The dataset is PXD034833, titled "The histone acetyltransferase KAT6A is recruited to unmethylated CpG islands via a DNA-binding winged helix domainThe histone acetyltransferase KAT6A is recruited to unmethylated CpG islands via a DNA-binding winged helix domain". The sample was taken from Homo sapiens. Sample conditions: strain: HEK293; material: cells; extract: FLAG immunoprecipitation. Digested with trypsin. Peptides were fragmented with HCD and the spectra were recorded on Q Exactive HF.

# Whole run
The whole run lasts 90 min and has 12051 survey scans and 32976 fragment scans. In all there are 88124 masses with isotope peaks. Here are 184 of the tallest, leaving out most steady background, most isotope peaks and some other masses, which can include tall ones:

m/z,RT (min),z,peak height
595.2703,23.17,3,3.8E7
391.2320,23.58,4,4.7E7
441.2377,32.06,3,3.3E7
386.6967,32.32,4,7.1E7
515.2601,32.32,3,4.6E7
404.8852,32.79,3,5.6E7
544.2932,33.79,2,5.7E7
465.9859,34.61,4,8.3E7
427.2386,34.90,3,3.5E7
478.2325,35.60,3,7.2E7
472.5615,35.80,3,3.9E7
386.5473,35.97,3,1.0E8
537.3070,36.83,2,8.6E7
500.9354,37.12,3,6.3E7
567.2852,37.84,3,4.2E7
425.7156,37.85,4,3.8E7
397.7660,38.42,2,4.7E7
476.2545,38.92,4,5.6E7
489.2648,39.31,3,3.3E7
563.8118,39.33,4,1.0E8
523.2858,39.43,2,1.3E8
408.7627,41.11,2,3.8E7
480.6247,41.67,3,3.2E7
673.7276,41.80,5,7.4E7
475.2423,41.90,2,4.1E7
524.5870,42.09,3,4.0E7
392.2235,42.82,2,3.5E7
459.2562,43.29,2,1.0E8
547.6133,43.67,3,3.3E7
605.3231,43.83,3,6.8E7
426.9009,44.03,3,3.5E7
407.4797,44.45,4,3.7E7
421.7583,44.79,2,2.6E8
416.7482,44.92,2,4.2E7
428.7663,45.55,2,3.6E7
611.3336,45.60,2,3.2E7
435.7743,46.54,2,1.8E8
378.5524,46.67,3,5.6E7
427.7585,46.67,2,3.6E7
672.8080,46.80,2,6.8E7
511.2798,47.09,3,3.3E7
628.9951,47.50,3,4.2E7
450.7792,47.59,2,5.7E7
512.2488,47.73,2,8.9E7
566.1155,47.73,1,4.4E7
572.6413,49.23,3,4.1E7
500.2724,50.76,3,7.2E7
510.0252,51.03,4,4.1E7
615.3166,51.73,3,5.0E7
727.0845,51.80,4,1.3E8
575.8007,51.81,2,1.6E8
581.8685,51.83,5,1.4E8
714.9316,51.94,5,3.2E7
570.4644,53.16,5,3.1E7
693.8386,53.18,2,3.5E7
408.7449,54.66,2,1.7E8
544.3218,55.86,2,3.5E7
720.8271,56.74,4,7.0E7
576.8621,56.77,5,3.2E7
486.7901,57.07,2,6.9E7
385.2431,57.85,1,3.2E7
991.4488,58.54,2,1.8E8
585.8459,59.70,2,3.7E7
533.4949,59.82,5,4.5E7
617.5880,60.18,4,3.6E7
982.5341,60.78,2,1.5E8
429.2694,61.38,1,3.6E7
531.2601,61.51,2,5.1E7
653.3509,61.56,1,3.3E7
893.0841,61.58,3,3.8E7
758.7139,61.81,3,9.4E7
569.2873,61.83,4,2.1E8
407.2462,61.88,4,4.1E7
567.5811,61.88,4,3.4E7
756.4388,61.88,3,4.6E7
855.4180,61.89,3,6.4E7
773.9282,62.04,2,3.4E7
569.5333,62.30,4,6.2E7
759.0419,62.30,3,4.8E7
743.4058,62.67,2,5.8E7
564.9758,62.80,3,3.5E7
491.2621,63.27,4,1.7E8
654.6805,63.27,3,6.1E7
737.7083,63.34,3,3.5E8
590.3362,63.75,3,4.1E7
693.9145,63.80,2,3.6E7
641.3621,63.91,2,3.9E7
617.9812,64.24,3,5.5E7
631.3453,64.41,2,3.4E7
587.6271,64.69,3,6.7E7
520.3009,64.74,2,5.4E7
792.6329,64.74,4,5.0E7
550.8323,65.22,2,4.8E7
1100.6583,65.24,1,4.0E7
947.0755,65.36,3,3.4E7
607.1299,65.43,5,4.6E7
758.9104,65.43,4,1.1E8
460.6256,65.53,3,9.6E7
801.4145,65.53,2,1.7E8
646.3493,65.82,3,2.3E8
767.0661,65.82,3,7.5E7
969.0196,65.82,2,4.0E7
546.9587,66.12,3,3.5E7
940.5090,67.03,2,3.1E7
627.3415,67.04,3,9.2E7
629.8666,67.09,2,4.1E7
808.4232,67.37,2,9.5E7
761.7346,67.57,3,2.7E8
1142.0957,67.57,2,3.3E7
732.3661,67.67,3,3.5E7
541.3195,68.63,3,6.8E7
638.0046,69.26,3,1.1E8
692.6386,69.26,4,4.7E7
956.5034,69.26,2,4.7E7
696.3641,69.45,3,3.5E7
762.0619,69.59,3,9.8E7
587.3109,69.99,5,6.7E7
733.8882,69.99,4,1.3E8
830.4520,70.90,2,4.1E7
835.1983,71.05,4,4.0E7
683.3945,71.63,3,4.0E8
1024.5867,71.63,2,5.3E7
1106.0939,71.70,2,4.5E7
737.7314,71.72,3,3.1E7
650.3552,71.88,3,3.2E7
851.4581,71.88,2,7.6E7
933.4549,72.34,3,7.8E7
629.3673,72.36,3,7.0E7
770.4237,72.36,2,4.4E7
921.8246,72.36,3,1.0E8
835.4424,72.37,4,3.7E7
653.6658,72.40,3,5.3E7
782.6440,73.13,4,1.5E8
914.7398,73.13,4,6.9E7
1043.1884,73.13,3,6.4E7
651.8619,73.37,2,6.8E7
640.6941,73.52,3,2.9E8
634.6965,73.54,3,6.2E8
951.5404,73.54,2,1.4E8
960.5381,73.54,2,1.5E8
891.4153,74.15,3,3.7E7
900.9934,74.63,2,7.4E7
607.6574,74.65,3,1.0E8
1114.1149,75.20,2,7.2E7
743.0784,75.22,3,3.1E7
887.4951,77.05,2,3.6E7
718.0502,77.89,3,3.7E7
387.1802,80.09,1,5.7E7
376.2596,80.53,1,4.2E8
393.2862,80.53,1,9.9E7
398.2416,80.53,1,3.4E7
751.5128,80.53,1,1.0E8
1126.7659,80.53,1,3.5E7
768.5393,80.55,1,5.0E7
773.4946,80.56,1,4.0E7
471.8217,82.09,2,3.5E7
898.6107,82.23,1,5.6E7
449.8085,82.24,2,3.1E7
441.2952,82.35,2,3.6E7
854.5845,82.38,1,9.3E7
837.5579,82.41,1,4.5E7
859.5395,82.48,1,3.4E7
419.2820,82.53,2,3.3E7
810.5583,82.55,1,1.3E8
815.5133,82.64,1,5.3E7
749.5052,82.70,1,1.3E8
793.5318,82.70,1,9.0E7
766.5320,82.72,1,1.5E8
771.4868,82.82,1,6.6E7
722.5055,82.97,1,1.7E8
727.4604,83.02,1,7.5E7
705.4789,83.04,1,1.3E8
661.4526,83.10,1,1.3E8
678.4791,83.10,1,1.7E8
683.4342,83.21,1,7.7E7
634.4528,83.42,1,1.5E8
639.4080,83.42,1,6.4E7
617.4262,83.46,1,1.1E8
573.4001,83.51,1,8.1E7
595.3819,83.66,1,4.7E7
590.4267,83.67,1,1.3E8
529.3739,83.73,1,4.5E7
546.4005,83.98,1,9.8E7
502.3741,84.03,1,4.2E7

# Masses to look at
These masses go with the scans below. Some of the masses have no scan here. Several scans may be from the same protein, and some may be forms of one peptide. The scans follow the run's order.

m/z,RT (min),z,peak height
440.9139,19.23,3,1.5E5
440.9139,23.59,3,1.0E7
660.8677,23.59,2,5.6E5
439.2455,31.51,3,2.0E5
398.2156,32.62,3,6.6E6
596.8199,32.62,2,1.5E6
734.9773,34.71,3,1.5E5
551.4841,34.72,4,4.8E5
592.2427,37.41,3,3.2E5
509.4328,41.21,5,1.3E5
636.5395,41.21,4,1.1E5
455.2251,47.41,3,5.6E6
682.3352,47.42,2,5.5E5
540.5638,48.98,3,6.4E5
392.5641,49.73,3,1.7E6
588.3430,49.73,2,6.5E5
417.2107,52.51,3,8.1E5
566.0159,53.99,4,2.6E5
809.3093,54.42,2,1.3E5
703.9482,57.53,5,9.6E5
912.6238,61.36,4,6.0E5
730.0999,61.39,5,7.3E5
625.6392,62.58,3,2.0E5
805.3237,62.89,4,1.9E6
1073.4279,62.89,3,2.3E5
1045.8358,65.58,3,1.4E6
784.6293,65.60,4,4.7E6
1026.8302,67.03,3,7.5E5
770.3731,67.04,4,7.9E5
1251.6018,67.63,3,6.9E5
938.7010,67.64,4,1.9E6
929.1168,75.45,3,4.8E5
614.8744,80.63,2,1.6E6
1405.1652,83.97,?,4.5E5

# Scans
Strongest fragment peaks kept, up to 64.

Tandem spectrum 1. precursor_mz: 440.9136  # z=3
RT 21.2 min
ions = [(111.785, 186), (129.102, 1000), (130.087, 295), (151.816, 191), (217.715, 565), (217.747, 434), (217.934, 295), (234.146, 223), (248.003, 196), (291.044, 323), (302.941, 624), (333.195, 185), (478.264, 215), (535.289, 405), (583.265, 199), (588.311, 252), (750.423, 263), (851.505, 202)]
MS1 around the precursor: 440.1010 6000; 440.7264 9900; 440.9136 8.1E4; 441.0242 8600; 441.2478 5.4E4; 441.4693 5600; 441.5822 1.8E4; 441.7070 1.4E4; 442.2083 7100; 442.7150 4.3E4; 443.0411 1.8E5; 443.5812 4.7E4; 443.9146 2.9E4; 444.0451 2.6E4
Sequence: KQNTVSKGPFSK
Est. probability: 90%
Close rivals: -
Ion assignments: 234.146 (y2) | 478.264 (y4) | 535.289 (y5) | 750.423 (y7) | 129.102 (y1-H2O) | 130.087 (y1-NH3) | 588.311 (y11-NH3++)

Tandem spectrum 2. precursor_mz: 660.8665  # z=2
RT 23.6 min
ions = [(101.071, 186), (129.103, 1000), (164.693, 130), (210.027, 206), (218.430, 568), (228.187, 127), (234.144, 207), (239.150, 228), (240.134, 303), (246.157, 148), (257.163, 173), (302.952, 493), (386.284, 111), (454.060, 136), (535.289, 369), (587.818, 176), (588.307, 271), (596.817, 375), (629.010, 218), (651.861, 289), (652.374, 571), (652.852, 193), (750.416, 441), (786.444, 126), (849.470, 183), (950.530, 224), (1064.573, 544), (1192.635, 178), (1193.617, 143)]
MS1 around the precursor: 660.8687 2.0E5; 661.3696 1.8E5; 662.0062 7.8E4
Same neutral mass as scan 1, in a different charge state, but 2 min later. Recurring here: scan 1's y2, y5 and y7.
Sequence: KQNTVSKGPFSK
Est. probability: 99%
Close rivals: -
Ion assignments: 234.144 (y2) | 535.289 (y5) | 750.416 (y7) | 849.470 (y8) | 950.530 (y9) | 1064.573 (y10) | 1192.635 (y11) | 596.817 (y11++) | 257.163 (b2) | 786.444 (b7) | 587.818 (b11++) | 129.103 (y1-H2O) | 588.307 (y11-NH3++) | 239.150 (b2-H2O) | 240.134 (b2-NH3) | 651.861 (prec-H2O++) | 101.071 (immonium Q)

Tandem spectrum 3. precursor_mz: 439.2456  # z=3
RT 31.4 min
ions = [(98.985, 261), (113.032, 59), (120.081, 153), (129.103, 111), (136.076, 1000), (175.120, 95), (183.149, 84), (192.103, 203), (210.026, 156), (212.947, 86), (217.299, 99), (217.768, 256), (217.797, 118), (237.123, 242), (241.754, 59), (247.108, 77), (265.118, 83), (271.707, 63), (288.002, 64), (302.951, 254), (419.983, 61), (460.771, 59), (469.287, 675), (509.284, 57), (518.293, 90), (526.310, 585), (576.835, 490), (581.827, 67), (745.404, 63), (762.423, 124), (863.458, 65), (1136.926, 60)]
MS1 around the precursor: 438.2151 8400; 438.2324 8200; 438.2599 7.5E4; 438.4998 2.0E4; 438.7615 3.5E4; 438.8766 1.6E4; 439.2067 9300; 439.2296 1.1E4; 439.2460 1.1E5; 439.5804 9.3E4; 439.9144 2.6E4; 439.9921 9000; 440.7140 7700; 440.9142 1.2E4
Sequence: YTNPIGRPKNR
Est. probability: 90%
Close rivals: -
Ion assignments: 175.120 (y1) | 469.287 (y8++) | 526.310 (y9++) | 576.835 (y10++) | 265.118 (b2) | 460.771 (y8-NH3++) | 247.108 (b2-H2O) | 237.123 (a2) | 136.076 (immonium Y)

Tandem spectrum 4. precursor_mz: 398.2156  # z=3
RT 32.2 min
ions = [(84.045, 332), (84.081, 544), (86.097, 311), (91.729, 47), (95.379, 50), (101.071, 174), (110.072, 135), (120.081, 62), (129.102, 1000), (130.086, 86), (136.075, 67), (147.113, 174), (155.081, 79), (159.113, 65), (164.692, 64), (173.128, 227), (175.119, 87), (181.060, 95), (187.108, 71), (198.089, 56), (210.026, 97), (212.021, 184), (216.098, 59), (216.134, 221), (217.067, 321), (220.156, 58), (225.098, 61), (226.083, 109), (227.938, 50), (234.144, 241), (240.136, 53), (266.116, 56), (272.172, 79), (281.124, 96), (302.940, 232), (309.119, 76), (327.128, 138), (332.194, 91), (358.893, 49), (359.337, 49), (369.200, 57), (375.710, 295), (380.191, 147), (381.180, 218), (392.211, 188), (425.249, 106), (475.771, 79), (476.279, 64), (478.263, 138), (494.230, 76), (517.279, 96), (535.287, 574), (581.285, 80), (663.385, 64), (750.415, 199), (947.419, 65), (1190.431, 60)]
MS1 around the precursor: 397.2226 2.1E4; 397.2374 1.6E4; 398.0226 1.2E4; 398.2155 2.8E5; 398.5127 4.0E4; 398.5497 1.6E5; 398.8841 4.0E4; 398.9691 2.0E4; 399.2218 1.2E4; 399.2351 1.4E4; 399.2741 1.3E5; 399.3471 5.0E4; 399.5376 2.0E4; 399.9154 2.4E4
Compared with scan 2, the neutral mass is about 128.09 Da lighter. Recurring here: scan 2's y2, y5 and y7.
Sequence: QNTVSKGPFSK
Est. probability: 99%
Close rivals: -
Ion assignments: 147.113 (y1) | 234.144 (y2) | 478.263 (y4) | 535.287 (y5) | 663.385 (y6) | 332.194 (y6++) | 750.415 (y7) | 375.710 (y7++) | 425.249 (y8++) | 475.771 (y9++) | 129.102 (y1-H2O) | 130.086 (y1-NH3) | 216.134 (y2-H2O) | 517.279 (y5-H2O) | 225.098 (b2-H2O) | 226.083 (b2-NH3) | 327.128 (b3-NH3) | 101.071 (a1) | 392.211 (prec-H2O+++) | 84.045 (immonium Q-NH3) | 84.081 (immonium K-NH3) | 120.081 (immonium F)

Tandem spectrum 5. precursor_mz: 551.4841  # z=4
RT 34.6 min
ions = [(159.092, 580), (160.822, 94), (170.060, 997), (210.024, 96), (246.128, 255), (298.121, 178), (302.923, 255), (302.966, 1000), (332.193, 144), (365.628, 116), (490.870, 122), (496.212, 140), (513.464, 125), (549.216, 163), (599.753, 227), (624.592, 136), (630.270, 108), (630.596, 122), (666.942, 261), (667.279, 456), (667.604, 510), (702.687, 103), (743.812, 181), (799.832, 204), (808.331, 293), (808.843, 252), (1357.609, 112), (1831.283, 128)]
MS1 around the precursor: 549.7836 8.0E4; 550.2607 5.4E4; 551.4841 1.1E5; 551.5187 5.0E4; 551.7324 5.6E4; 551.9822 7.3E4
Sequence: WQC[+57.0215]IEC[+57.0215]KTC[+57.0215]SSC[+57.0215]RDQGK
Est. probability: 90%
Close rivals: -
Ion assignments: 332.193 (y3) | 549.216 (y9++) | 599.753 (y10++) | 743.812 (y12++) | 496.212 (y12+++) | 808.331 (y13++) | 630.270 (y15+++) | 624.592 (b14+++) | 667.279 (b15+++) | 799.832 (y13-NH3++) | 298.121 (b2-NH3) | 159.092 (immonium W)

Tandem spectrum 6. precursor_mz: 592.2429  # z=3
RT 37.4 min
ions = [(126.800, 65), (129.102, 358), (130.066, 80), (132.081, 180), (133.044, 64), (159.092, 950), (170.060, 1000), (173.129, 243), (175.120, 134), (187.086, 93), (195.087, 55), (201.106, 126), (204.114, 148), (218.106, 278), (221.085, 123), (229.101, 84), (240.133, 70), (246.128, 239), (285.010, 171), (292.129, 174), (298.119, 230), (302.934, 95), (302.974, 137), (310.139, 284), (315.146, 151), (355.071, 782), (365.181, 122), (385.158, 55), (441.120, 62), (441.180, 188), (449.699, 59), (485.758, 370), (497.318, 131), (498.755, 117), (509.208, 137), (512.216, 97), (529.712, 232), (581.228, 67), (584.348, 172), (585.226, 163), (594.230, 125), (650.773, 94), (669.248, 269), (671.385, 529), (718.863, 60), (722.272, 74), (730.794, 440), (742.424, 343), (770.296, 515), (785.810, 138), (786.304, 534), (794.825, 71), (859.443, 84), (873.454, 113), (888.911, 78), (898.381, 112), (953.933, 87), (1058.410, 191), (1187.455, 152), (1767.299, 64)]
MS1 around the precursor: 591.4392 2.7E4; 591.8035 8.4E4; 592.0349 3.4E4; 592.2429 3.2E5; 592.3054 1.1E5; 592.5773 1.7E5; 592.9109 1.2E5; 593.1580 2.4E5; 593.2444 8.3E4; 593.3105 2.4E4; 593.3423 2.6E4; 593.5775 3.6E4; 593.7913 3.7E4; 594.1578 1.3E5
Sequence: WQC[+57.0215]IEC[+57.0215]KTC[+57.0215]SSC[+57.0215]R
Est. probability: 99%
Close rivals: -
Ion assignments: 175.120 (y1) | 509.208 (y4) | 669.248 (y5) | 770.296 (y6) | 898.381 (y7) | 449.699 (y7++) | 1058.410 (y8) | 529.712 (y8++) | 1187.455 (y9) | 594.230 (y9++) | 650.773 (y10++) | 730.794 (y11++) | 794.825 (y12++) | 315.146 (b2) | 441.180 (y7-NH3++) | 585.226 (y9-H2O++) | 722.272 (y11-NH3++) | 785.810 (y12-H2O++) | 786.304 (y12-NH3++) | 298.119 (b2-NH3) | 133.044 (immonium C(cam)) | 159.092 (immonium W)

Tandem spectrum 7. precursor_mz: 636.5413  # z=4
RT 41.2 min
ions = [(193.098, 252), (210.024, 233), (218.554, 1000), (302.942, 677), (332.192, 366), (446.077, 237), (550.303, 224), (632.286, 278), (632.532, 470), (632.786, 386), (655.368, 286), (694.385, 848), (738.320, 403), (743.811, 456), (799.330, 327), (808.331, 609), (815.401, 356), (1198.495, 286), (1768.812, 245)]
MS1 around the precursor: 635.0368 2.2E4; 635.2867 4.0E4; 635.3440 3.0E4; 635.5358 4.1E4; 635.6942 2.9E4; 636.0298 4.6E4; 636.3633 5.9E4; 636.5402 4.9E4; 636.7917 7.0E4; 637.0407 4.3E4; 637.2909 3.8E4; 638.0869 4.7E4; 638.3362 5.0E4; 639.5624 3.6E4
Against scan 5, this peptide measures about 340.23 Da heavier. Recurring here: scan 5's y3, y12++ and y13++.
Sequence: ALRWQC[+57.0215]IEC[+57.0215]KTC[+57.0215]SSC[+57.0215]RDQGK
Est. probability: 90%
Close rivals: -
Ion assignments: 332.192 (y3) | 1198.495 (y10) | 743.811 (y12++) | 808.331 (y13++) | 655.368 (b5) | 815.401 (b6) | 799.330 (y13-H2O++) | 632.286 (prec-NH3++++) | 632.532 (prec-NH3++++ isotope) | 632.786 (prec-NH3++++ 2nd isotope)

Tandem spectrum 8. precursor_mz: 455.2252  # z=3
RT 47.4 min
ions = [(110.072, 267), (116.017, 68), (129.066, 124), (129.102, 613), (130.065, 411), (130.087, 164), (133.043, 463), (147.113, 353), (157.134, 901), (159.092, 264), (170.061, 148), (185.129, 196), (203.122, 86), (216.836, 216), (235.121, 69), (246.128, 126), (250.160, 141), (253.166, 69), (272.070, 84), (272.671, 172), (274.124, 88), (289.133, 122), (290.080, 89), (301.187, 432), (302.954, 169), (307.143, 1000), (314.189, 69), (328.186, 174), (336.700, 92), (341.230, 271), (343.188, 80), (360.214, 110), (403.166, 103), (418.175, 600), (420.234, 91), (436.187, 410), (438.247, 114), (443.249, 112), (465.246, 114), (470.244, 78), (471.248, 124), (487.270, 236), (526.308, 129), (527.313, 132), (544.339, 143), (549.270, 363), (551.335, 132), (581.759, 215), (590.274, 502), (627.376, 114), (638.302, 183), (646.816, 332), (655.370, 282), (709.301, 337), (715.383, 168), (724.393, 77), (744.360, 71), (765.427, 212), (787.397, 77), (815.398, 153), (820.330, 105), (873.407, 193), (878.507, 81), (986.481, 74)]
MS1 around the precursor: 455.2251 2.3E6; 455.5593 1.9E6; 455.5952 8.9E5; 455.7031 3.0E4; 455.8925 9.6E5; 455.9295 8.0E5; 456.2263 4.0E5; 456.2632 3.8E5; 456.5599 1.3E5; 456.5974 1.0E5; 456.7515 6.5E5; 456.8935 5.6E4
Sequence: ALRWQC[+57.0215]IEC[+57.0215]K
Est. probability: 99%
Close rivals: -
Ion assignments: 147.113 (y1) | 307.143 (y2) | 436.187 (y3) | 549.270 (y4) | 709.301 (y5) | 590.274 (y8++) | 646.816 (y9++) | 185.129 (b2) | 341.230 (b3) | 527.313 (b4) | 655.370 (b5) | 328.186 (b5++) | 815.398 (b6) | 129.102 (y1-H2O) | 130.087 (y1-NH3) | 289.133 (y2-H2O) | 418.175 (y3-H2O) | 820.330 (y6-NH3) | 581.759 (y8-NH3++) | 638.302 (y9-NH3++) | 157.134 (a2) | 627.376 (a5) | 246.128 (internal C[+57.0215]I-CO) | 272.070 (internal EC[+57.0215]-H2O) | 274.124 (internal C[+57.0215]I) | 290.080 (internal EC[+57.0215]) | 343.188 (internal RW) | 403.166 (internal C[+57.0215]IE) | 471.248 (internal RWQ) | 133.043 (immonium C(cam)) | 159.092 (immonium W)

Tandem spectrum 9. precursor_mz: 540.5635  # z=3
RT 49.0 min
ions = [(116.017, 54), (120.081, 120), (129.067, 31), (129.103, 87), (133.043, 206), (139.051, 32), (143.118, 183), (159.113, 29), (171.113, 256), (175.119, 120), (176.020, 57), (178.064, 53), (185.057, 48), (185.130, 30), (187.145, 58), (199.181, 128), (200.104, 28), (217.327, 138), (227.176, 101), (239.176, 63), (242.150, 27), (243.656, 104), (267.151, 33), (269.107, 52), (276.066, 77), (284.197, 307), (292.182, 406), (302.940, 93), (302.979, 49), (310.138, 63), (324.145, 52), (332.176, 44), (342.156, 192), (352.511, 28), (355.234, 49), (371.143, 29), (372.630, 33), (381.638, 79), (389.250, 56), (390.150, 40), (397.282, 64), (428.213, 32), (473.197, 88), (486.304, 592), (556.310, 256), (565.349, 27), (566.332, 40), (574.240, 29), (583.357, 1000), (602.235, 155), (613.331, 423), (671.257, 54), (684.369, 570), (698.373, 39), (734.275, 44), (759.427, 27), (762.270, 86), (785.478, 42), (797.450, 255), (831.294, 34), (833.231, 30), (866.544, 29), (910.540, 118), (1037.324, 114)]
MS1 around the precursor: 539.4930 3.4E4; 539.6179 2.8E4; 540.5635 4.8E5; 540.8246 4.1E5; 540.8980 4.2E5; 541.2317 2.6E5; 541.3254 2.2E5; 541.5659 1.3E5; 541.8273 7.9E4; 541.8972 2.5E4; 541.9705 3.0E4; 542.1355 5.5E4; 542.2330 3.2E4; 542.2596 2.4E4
Sequence: GFHMEC[+57.0215]C[+57.0215]DPPLTR
Est. probability: 99%
Close rivals: -
Ion assignments: 175.119 (y1) | 389.250 (y3) | 486.304 (y4) | 243.656 (y4++) | 583.357 (y5) | 292.182 (y5++) | 698.373 (y6) | 574.240 (y9++) | 342.156 (b3) | 473.197 (b4) | 602.235 (b5) | 762.270 (b6) | 381.638 (b6++) | 1037.324 (b8) | 565.349 (y5-H2O) | 566.332 (y5-NH3) | 324.145 (b3-H2O) | 372.630 (b6-H2O++) | 734.275 (a6) | 269.107 (internal HM) | 276.066 (internal C[+57.0215]D) | 310.138 (internal DPP) | 120.081 (immonium F) | 133.043 (immonium C(cam))

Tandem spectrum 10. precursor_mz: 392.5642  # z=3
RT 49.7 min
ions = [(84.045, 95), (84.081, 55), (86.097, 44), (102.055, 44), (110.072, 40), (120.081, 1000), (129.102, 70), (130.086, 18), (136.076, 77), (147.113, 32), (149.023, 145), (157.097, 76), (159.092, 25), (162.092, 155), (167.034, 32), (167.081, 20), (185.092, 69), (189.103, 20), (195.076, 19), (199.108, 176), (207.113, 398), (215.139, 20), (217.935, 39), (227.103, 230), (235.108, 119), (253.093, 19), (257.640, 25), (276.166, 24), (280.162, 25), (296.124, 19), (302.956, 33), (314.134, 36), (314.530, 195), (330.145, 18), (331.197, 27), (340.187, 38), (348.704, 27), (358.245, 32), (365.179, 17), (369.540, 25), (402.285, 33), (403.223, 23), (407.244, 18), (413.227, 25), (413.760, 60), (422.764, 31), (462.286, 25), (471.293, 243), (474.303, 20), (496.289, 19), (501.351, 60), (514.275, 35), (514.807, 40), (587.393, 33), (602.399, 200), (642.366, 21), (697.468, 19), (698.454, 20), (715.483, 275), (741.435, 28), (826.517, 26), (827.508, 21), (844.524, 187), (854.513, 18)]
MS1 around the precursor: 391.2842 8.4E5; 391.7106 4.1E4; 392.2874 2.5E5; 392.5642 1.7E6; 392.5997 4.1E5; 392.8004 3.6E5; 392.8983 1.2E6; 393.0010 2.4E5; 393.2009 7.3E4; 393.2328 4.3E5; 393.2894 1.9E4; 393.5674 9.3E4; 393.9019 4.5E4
Sequence: FSPELTVRVK
Est. probability: 99%
Close rivals: -
Ion assignments: 147.113 (y1) | 402.285 (y3) | 501.351 (y4) | 602.399 (y5) | 715.483 (y6) | 358.245 (y6++) | 844.524 (y7) | 422.764 (y7++) | 471.293 (y8++) | 314.530 (y8+++) | 514.807 (y9++) | 235.108 (b2) | 129.102 (y1-H2O) | 130.086 (y1-NH3) | 697.468 (y6-H2O) | 698.454 (y6-NH3) | 826.517 (y7-H2O) | 413.760 (y7-H2O++) | 462.286 (y8-H2O++) | 207.113 (a2) | 157.097 (internal SP-CO) | 167.081 (internal SP-H2O) | 185.092 (internal SP) | 199.108 (internal PE-CO) | 215.139 (internal LT) | 227.103 (internal PE) | 296.124 (internal SPE-H2O) | 314.134 (internal SPE) | 340.187 (internal PEL) | 84.045 (immonium E-H2O) | 84.081 (immonium K-NH3) | 86.097 (immonium L/I) | 102.055 (immonium E) | 120.081 (immonium F)

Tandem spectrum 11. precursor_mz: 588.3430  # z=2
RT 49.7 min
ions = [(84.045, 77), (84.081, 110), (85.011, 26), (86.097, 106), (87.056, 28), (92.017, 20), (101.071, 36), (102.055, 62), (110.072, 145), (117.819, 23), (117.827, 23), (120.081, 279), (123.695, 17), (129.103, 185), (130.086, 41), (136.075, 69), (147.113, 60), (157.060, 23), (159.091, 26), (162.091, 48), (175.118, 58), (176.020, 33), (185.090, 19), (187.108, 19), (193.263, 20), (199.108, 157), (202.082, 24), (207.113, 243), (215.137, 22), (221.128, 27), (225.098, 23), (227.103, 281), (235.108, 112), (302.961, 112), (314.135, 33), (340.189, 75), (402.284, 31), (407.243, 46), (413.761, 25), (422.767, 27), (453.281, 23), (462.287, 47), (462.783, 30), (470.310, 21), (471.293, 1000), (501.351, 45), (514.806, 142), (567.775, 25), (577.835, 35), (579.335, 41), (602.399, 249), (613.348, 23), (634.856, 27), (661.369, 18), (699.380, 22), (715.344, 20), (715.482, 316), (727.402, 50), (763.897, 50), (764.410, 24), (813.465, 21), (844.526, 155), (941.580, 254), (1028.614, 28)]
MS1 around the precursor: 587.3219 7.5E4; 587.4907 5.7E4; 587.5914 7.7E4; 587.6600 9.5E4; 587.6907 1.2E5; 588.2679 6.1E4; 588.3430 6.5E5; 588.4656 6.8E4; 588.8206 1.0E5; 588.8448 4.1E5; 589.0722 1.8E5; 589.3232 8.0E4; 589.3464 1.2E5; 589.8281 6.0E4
The same neutral mass as scan 10, at another charge and at about the same time. Shared peaks include scan 10's y3, y4, y5, y6, y7, y7++, y8++ and y9++.
Sequence: FSPELTVRVK
Est. probability: 99%
Close rivals: -
Ion assignments: 147.113 (y1) | 402.284 (y3) | 501.351 (y4) | 602.399 (y5) | 715.482 (y6) | 844.526 (y7) | 422.767 (y7++) | 941.580 (y8) | 471.293 (y8++) | 1028.614 (y9) | 514.806 (y9++) | 235.108 (b2) | 129.103 (y1-H2O) | 130.086 (y1-NH3) | 413.761 (y7-H2O++) | 462.287 (y8-H2O++) | 462.783 (y8-NH3++) | 207.113 (a2) | 579.335 (prec-H2O++) | 199.108 (internal PE-CO) | 215.137 (internal LT) | 227.103 (internal PE) | 314.135 (internal SPE) | 340.189 (internal PEL) | 470.310 (internal LTVR) | 84.045 (immonium E-H2O) | 84.081 (immonium K-NH3) | 86.097 (immonium L/I) | 102.055 (immonium E) | 120.081 (immonium F)

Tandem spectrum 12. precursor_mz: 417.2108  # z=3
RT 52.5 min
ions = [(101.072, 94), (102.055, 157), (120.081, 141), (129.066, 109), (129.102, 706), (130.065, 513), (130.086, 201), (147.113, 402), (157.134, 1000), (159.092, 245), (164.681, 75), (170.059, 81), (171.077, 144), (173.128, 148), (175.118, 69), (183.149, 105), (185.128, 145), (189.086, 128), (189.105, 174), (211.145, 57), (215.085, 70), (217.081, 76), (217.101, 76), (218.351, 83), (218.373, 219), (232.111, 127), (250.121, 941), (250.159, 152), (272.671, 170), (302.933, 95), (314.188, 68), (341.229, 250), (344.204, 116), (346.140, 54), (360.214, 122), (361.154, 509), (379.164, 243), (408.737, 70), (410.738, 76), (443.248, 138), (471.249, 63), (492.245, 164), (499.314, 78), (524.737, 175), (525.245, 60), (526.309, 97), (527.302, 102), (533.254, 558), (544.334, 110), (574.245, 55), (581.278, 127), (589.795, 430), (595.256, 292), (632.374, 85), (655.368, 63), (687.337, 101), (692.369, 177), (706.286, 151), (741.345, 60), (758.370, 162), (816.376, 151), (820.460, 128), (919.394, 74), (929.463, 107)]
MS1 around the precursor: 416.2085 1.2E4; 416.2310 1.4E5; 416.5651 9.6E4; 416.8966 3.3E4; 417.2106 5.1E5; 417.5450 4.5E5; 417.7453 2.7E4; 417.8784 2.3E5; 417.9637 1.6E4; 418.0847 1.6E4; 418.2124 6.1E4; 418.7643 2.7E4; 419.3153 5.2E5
Compared with scan 8, the neutral mass is about 114.04 Da lighter. The peaks in common include that scan's b2, b3, b4, b5 and y1. Shifted by that mass, divided by the ion's charge: scan 8's y5 to 595.256, y8++ to 533.254, y9++ to 589.795.
Sequence: ALRWQCIECK
Est. probability: 99%
Close rivals: -
Ion assignments: 147.113 (y1) | 250.121 (y2) | 379.164 (y3) | 492.245 (y4) | 595.256 (y5) | 533.254 (y8++) | 589.795 (y9++) | 185.128 (b2) | 341.229 (b3) | 527.302 (b4) | 655.368 (b5) | 758.370 (b6) | 129.102 (y1-H2O) | 130.086 (y1-NH3) | 232.111 (y2-H2O) | 361.154 (y3-H2O) | 706.286 (y6-NH3) | 524.737 (y8-NH3++) | 581.278 (y9-NH3++) | 741.345 (b6-NH3) | 157.134 (a2) | 499.314 (a4) | 189.105 (internal CI-CO) | 217.101 (internal CI) | 346.140 (internal CIE) | 471.249 (internal RWQ) | 101.072 (immonium Q) | 102.055 (immonium E) | 159.092 (immonium W)

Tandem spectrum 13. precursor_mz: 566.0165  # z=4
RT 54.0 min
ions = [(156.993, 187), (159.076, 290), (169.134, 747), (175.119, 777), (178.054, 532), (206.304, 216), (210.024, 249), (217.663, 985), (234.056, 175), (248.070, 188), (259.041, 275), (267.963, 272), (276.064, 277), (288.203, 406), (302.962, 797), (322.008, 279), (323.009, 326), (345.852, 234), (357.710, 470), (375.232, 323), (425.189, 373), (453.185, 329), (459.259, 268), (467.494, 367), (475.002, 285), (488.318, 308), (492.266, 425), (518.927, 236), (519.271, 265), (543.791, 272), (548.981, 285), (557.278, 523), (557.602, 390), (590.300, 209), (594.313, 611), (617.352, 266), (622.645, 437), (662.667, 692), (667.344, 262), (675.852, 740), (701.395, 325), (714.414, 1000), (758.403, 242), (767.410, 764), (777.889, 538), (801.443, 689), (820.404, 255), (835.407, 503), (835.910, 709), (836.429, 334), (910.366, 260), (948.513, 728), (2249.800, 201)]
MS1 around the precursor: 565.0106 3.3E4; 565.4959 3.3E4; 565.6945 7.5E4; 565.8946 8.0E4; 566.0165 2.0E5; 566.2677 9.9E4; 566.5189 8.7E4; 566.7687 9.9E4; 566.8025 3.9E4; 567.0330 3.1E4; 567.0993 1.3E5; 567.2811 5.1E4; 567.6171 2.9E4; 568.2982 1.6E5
Sequence: DC[+57.0215]GNSGHPSC[+57.0215]LKFSPELTVR
Est. probability: 90%
Close rivals: -
Ion assignments: 175.119 (y1) | 375.232 (y3) | 488.318 (y4) | 617.352 (y5) | 714.414 (y6) | 357.710 (y6++) | 801.443 (y7) | 948.513 (y8) | 767.410 (y13++) | 662.667 (y18+++) | 276.064 (b2) | 758.403 (y13-H2O++) | 248.070 (a2)

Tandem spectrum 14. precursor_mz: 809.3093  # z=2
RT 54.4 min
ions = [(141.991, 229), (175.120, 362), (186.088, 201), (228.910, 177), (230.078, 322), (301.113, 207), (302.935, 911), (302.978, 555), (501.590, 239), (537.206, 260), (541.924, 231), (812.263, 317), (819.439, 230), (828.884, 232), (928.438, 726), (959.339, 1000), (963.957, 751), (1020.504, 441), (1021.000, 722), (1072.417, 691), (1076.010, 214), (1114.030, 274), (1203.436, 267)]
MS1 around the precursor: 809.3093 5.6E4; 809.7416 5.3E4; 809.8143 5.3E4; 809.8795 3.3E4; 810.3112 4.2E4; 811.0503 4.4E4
Sequence: NADNMLFC[+57.0215]DSC[+57.0215]DR
Est. probability: 99%
Close rivals: -
Ion assignments: 175.120 (y1) | 537.206 (y4) | 812.263 (y6) | 959.339 (y7) | 1072.417 (y8) | 1203.436 (y9) | 186.088 (b2) | 301.113 (b3)

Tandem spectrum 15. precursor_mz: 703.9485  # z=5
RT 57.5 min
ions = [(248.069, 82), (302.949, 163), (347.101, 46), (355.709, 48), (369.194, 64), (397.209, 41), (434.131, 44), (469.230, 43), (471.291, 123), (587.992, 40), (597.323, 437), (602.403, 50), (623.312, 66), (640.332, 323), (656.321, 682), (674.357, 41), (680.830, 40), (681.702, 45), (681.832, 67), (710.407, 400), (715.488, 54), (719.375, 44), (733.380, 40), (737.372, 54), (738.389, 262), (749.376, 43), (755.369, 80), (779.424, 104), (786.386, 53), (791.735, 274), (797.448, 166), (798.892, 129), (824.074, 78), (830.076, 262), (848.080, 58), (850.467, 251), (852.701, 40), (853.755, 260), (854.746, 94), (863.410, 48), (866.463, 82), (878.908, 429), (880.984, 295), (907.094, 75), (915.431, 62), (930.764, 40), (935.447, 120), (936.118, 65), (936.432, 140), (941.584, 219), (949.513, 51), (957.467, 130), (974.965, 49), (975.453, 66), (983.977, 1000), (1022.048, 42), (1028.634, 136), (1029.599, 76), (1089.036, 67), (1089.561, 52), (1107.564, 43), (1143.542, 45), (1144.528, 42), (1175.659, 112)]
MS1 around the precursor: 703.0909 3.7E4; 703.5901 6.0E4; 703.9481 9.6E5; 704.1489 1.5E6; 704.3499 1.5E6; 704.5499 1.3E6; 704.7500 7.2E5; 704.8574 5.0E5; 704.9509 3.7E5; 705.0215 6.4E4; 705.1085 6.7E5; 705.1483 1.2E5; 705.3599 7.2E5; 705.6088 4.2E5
Compared with scan 11, this peptide measures about 2340.03 Da heavier. Shared peaks include scan 11's y5, y6, y8 and y8++.
Sequence: KPEELISC[+57.0215]ADC[+57.0215]GNSGHPSC[+57.0215]LKFSPELTVRVK
Est. probability: 90%
Close rivals: -
Ion assignments: 602.403 (y5) | 715.488 (y6) | 941.584 (y8) | 471.291 (y8++) | 1175.659 (y10) | 880.984 (y15++) | 949.513 (y16++) | 719.375 (y19+++) | 738.389 (y20+++) | 791.735 (y21+++) | 830.076 (y22+++) | 853.755 (y23+++) | 907.094 (y24+++) | 936.118 (y25+++) | 597.323 (b5) | 710.407 (b6) | 355.709 (b6++) | 797.448 (b7) | 957.467 (b8) | 1143.542 (b10) | 779.424 (b7-H2O) | 248.069 (internal SC[+57.0215]) | 347.101 (internal C[+57.0215]AD) | 469.230 (internal PEEL)

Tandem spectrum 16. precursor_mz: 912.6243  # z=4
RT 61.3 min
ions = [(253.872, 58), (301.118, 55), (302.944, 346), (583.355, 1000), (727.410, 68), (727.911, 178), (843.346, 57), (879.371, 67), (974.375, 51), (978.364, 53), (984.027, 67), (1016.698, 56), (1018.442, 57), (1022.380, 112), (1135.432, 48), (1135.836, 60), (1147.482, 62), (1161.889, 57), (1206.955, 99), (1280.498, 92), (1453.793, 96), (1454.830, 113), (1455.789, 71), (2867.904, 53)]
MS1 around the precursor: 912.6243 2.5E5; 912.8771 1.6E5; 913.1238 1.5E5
Sequence: DQGKNADNMLFC[+57.0215]DSC[+57.0215]DRGFHMEC[+57.0215]C[+57.0215]DPPLTR with an M+1 precursor
Est. probability: 60%
Close rivals: -
Ion assignments: 583.355 (y5) | 1018.442 (y8) | 1147.482 (y9) | 1206.955 (y19++) | 1280.498 (y20++) | 301.118 (b3)

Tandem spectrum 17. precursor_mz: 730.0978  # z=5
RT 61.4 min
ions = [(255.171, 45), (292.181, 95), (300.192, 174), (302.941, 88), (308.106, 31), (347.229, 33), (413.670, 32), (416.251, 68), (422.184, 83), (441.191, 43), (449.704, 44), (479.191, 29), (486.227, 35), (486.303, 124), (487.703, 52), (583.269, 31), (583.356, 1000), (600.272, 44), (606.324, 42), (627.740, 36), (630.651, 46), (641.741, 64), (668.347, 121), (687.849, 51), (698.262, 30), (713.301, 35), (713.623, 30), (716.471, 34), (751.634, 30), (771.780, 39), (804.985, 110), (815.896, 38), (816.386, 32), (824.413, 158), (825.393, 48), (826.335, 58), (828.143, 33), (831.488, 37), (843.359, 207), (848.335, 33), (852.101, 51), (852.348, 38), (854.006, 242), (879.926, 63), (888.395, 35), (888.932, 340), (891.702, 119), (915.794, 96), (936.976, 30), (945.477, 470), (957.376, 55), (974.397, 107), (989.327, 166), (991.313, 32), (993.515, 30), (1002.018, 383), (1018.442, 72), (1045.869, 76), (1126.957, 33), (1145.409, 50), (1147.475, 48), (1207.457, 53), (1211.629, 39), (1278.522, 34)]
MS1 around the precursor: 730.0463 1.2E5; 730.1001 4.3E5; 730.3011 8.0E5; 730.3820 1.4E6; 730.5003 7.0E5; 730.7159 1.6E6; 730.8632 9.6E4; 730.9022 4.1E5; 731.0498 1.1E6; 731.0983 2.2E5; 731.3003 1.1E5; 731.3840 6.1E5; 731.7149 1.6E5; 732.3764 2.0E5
Compared with scan 9, the neutral mass is about 2026.78 Da heavier. Shared peaks include that scan's y4, y5 and y5++.
Sequence: DQGKNADNMLFC[+57.0215]DSC[+57.0215]DRGFHMEC[+57.0215]C[+57.0215]DPPLTR
Est. probability: 90%
Close rivals: -
Ion assignments: 486.303 (y4) | 583.356 (y5) | 292.181 (y5++) | 1018.442 (y8) | 1147.475 (y9) | 1278.522 (y10) | 888.395 (y14++) | 713.301 (y17+++) | 1126.957 (y18++) | 751.634 (y18+++) | 804.985 (y19+++) | 854.006 (y20+++) | 891.702 (y21+++) | 843.359 (b8) | 422.184 (b8++) | 974.397 (b9) | 487.703 (b9++) | 826.335 (b8-NH3) | 413.670 (b8-NH3++) | 957.376 (b9-NH3) | 479.191 (b9-NH3++) | 308.106 (internal FC[+57.0215])

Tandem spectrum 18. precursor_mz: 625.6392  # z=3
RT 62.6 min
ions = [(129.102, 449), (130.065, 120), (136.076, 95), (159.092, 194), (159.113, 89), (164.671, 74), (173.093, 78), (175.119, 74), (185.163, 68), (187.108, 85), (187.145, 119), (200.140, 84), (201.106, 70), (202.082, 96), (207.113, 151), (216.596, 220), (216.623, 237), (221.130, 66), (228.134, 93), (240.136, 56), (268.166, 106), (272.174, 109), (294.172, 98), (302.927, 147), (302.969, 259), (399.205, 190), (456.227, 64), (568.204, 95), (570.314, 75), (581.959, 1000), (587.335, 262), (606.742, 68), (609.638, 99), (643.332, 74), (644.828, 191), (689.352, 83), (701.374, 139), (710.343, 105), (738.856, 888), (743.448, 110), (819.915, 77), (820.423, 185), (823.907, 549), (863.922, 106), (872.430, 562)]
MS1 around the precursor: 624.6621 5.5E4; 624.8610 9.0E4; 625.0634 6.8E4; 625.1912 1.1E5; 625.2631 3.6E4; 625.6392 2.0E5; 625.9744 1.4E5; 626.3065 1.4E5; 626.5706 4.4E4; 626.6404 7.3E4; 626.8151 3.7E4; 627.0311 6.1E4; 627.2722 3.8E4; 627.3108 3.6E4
Sequence: MPK[+42.0106]GMWIC[+57.0215]QIC[+57.0215]RPR
Est. probability: 98%
Close rivals: -
Ion assignments: 175.119 (y1) | 272.174 (y2) | 644.828 (y9++) | 710.343 (y10++) | 738.856 (y11++) | 823.907 (y12++) | 872.430 (y13++) | 581.959 (y13+++) | 399.205 (b3) | 456.227 (b4) | 863.922 (y13-NH3++) | 201.106 (a2) | 159.092 (immonium W)

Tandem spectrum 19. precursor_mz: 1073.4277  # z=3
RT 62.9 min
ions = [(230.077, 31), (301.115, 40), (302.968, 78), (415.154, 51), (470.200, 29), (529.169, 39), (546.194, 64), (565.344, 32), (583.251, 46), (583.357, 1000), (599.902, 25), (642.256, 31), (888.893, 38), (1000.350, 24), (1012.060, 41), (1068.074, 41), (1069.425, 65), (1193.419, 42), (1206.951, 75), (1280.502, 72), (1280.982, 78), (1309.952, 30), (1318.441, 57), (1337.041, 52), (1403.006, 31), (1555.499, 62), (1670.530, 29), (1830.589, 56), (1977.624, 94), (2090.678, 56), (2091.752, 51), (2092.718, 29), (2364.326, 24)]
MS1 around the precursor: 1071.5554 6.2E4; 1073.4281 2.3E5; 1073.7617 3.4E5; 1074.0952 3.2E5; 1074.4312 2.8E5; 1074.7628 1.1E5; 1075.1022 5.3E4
Sequence: NADNMLFC[+57.0215]DSC[+57.0215]DRGFHMEC[+57.0215]C[+57.0215]DPPLTR
Est. probability: 90%
Close rivals: -
Ion assignments: 583.357 (y5) | 1069.425 (y17++) | 1206.951 (y19++) | 1280.502 (y20++) | 1337.041 (y21++) | 301.115 (b3) | 415.154 (b4) | 546.194 (b5) | 1318.441 (b21++) | 565.344 (y5-H2O) | 529.169 (b5-NH3) | 642.256 (b6-NH3) | 1309.952 (b21-NH3++) | 230.077 (internal DN)

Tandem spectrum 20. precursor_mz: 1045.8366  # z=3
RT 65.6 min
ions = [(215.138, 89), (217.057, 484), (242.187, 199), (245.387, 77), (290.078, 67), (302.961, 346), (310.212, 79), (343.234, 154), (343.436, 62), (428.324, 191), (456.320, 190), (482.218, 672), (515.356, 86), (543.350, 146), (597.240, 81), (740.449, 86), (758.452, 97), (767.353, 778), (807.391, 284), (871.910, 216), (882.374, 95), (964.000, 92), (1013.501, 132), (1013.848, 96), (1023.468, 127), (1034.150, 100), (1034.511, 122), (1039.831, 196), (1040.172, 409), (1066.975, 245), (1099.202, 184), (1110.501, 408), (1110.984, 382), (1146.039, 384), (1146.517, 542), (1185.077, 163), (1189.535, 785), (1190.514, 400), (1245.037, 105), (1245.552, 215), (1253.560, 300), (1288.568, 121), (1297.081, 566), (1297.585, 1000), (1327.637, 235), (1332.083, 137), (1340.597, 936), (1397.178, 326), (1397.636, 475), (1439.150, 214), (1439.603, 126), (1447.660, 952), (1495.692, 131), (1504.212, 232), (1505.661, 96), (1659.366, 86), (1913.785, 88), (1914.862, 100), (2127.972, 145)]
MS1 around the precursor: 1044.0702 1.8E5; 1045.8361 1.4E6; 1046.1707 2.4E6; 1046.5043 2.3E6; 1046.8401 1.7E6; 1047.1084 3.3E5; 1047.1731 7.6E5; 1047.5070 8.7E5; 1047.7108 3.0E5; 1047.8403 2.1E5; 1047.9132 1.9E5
Sequence: KITLSSQSASSSSEEGYLERIDGLDFC[+57.0215]R
Est. probability: 99%
Close rivals: -
Ion assignments: 482.218 (y3) | 597.240 (y4) | 767.353 (y6) | 882.374 (y7) | 807.391 (y13++) | 1023.468 (y17++) | 1066.975 (y18++) | 1110.501 (y19++) | 1189.535 (y21++) | 1253.560 (y22++) | 1297.081 (y23++) | 1340.597 (y24++) | 1447.660 (y26++) | 1504.212 (y27++) | 242.187 (b2) | 343.234 (b3) | 456.320 (b4) | 543.350 (b5) | 871.910 (b17++) | 1185.077 (b22++) | 1327.637 (b25++) | 1245.037 (y22-NH3++) | 1288.568 (y23-NH3++) | 1332.083 (y24-NH3++) | 1439.150 (y26-NH3++) | 1495.692 (y27-NH3++) | 428.324 (a4) | 515.356 (a5) | 1039.831 (prec-H2O+++) | 1040.172 (prec-NH3+++) | 215.138 (internal IT) | 1297.585 (y23++ isotope)

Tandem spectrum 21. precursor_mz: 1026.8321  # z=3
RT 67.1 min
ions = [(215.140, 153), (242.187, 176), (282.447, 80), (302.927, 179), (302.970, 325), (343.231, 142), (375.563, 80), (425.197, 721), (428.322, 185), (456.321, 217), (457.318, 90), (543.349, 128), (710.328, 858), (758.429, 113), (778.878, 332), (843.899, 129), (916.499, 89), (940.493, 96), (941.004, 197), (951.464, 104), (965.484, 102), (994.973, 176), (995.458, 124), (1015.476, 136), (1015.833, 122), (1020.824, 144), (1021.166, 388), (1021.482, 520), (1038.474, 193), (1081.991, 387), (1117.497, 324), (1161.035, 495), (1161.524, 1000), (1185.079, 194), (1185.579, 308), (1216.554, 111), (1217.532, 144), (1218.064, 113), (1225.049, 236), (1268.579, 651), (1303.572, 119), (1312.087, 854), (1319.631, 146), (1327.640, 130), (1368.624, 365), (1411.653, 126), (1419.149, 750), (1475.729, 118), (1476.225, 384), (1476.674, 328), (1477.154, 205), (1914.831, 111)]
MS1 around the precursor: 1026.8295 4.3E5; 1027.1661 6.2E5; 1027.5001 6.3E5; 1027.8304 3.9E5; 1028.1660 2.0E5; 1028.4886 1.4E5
Against scan 20, this peptide measures about 57.01 Da lighter. Shared peaks include that scan's b2, b3, b4, b5, b22++ and b25++. Moved by the same mass, divided by the ion's charge: scan 20's y3 to 425.197, y6 to 710.328, y13++ to 778.878, y17++ to 994.973, y18++ to 1038.474.
Sequence: KITLSSQSASSSSEEGYLERIDGLDFCR
Est. probability: 90%
Close rivals: -
Ion assignments: 425.197 (y3) | 710.328 (y6) | 778.878 (y13++) | 994.973 (y17++) | 1038.474 (y18++) | 1081.991 (y19++) | 1117.497 (y20++) | 1161.035 (y21++) | 1225.049 (y22++) | 1268.579 (y23++) | 1312.087 (y24++) | 1368.624 (y25++) | 1419.149 (y26++) | 242.187 (b2) | 343.231 (b3) | 456.321 (b4) | 543.349 (b5) | 758.429 (b7) | 916.499 (b9) | 1185.079 (b22++) | 1327.640 (b25++) | 1319.631 (y11-NH3) | 1216.554 (y22-NH3++) | 1303.572 (y24-NH3++) | 428.322 (a4) | 1020.824 (prec-H2O+++) | 1021.166 (prec-NH3+++) | 215.140 (internal IT) | 1185.579 (b22++ isotope)

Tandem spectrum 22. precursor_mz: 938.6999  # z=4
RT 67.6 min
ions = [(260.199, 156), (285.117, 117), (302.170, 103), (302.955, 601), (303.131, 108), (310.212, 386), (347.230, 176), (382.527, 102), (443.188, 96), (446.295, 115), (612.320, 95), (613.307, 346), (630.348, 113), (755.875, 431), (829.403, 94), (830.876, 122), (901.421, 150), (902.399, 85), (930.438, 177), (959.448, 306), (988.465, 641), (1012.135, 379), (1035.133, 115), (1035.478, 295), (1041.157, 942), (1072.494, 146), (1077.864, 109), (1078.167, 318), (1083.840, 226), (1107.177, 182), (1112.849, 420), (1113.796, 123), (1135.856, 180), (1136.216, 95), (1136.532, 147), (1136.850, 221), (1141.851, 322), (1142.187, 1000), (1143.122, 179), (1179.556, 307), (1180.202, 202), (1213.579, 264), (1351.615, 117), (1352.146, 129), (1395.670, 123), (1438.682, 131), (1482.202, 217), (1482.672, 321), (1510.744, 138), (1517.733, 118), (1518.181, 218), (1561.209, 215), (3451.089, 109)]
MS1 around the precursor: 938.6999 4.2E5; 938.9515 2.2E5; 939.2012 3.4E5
Sequence: ITLSSQSASSSSEEGYLERIDGLDFC[+57.0215]RDSNVSLK with an M+1 precursor
Est. probability: 98%
Close rivals: -
Ion assignments: 260.199 (y2) | 347.230 (y3) | 446.295 (y4) | 613.307 (y10++) | 1510.744 (y13) | 755.875 (y13++) | 829.403 (y21+++) | 1351.615 (y23++) | 901.421 (y23+++) | 930.438 (y24+++) | 1438.682 (y25++) | 959.448 (y25+++) | 1482.202 (y26++) | 988.465 (y26+++) | 1517.733 (y27++) | 1012.135 (y27+++) | 1561.209 (y28++) | 1041.157 (y28+++) | 1083.840 (y29+++) | 1112.849 (y30+++) | 1141.851 (y31+++) | 1179.556 (y32+++) | 630.348 (b6) | 1136.532 (b12) | 1035.478 (b28+++) | 310.212 (b3-H2O) | 302.170 (internal TLS) | 303.131 (internal SSQ) | 1142.187 (y31+++ isotope)

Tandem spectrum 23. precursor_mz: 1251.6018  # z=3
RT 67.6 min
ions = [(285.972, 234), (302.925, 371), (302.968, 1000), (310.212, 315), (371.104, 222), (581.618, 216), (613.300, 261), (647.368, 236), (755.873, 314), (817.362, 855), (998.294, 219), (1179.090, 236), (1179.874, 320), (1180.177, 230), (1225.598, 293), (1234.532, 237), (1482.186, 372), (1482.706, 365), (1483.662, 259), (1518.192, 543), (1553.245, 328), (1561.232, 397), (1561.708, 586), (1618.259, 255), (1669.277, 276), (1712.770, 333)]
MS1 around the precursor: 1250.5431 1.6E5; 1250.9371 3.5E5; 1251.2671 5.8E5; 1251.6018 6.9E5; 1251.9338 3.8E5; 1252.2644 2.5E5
Sequence: ITLSSQSASSSSEEGYLERIDGLDFC[+57.0215]RDSNVSLK with an M+2 precursor
Est. probability: 50%
Close rivals: ITLSSQ[+0.9840]SASSSSEEGYLERIDGLDFC[+57.0215]RDSNVSLK with an M+1 precursor, probability 10%
The extra dalton could be deamidation or an isotope peak.
Ion assignments (first sequence): 647.368 (y6) | 1225.598 (y10) | 613.300 (y10++) | 755.873 (y13++) | 1179.090 (y20++) | 1482.186 (y26++) | 1561.232 (y28++) | 310.212 (b3-H2O)

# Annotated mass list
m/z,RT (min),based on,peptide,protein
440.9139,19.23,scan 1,KQNTVSKGPFSK,KAT6A
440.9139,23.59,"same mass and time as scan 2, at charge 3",KQNTVSKGPFSK,KAT6A
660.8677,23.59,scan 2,KQNTVSKGPFSK,KAT6A
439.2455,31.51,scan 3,YTNPIGRPKNR,KAT6A
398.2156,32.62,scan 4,QNTVSKGPFSK,KAT6A
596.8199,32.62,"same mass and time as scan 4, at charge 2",QNTVSKGPFSK,KAT6A
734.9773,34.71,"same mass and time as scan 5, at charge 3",WQC[+57.0215]IEC[+57.0215]KTC[+57.0215]SSC[+57.0215]RDQGK,KAT6A
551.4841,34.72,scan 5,WQC[+57.0215]IEC[+57.0215]KTC[+57.0215]SSC[+57.0215]RDQGK,KAT6A
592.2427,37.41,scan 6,WQC[+57.0215]IEC[+57.0215]KTC[+57.0215]SSC[+57.0215]R,KAT6A
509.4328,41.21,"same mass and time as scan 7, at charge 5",ALRWQC[+57.0215]IEC[+57.0215]KTC[+57.0215]SSC[+57.0215]RDQGK,KAT6A
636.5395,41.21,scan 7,ALRWQC[+57.0215]IEC[+57.0215]KTC[+57.0215]SSC[+57.0215]RDQGK,KAT6A
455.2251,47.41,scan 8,ALRWQC[+57.0215]IEC[+57.0215]K,KAT6A (or a close relative)
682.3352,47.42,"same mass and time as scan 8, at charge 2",ALRWQC[+57.0215]IEC[+57.0215]K,KAT6A (or a close relative)
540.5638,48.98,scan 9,GFHMEC[+57.0215]C[+57.0215]DPPLTR,KAT6A
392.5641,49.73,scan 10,FSPELTVRVK,KAT6A
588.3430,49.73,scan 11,FSPELTVRVK,KAT6A
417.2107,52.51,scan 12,ALRWQCIECK,KAT6A (or a close relative)
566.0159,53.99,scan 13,DC[+57.0215]GNSGHPSC[+57.0215]LKFSPELTVR,KAT6A
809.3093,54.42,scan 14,NADNMLFC[+57.0215]DSC[+57.0215]DR,KAT6A (or a close relative)
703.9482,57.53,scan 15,KPEELISC[+57.0215]ADC[+57.0215]GNSGHPSC[+57.0215]LKFSPELTVRVK,KAT6A
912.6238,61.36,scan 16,DQGKNADNMLFC[+57.0215]DSC[+57.0215]DRGFHMEC[+57.0215]C[+57.0215]DPPLTR with an M+1 precursor (uncertain),"KAT6A, if the peptide is right"
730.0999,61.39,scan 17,DQGKNADNMLFC[+57.0215]DSC[+57.0215]DRGFHMEC[+57.0215]C[+57.0215]DPPLTR,KAT6A
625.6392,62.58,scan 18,MPK[+42.0106]GMWIC[+57.0215]QIC[+57.0215]RPR,KAT6A
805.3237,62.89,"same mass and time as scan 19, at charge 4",NADNMLFC[+57.0215]DSC[+57.0215]DRGFHMEC[+57.0215]C[+57.0215]DPPLTR,KAT6A
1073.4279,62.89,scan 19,NADNMLFC[+57.0215]DSC[+57.0215]DRGFHMEC[+57.0215]C[+57.0215]DPPLTR,KAT6A
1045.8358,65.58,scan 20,KITLSSQSASSSSEEGYLERIDGLDFC[+57.0215]R,KAT6A
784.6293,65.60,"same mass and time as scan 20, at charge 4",KITLSSQSASSSSEEGYLERIDGLDFC[+57.0215]R,KAT6A
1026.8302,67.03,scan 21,KITLSSQSASSSSEEGYLERIDGLDFCR,KAT6A
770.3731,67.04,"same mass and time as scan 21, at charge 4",KITLSSQSASSSSEEGYLERIDGLDFCR,KAT6A
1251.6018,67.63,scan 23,ITLSSQSASSSSEEGYLERIDGLDFC[+57.0215]RDSNVSLK with an M+2 precursor (uncertain),"KAT6A, if the peptide is right"
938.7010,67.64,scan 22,ITLSSQSASSSSEEGYLERIDGLDFC[+57.0215]RDSNVSLK with an M+1 precursor,KAT6A
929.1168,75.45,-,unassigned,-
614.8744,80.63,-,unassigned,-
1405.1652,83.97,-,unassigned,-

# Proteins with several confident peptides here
- Scans 1, 2, 3, 4, 5, 6, 7, 8, 9, 10, 11, 12, 13, 14, 15, 17, 18, 19, 20, 21 and 22: 17 peptides of Histone acetyltransferase KAT6A (KAT6A, Q92794). These scans cover residues 223-313, 331-341, 344-355 and 367-401 of its 2004 residues. 2 of the peptides could also come from a close relative. Scans 16 and 23 may belong here too.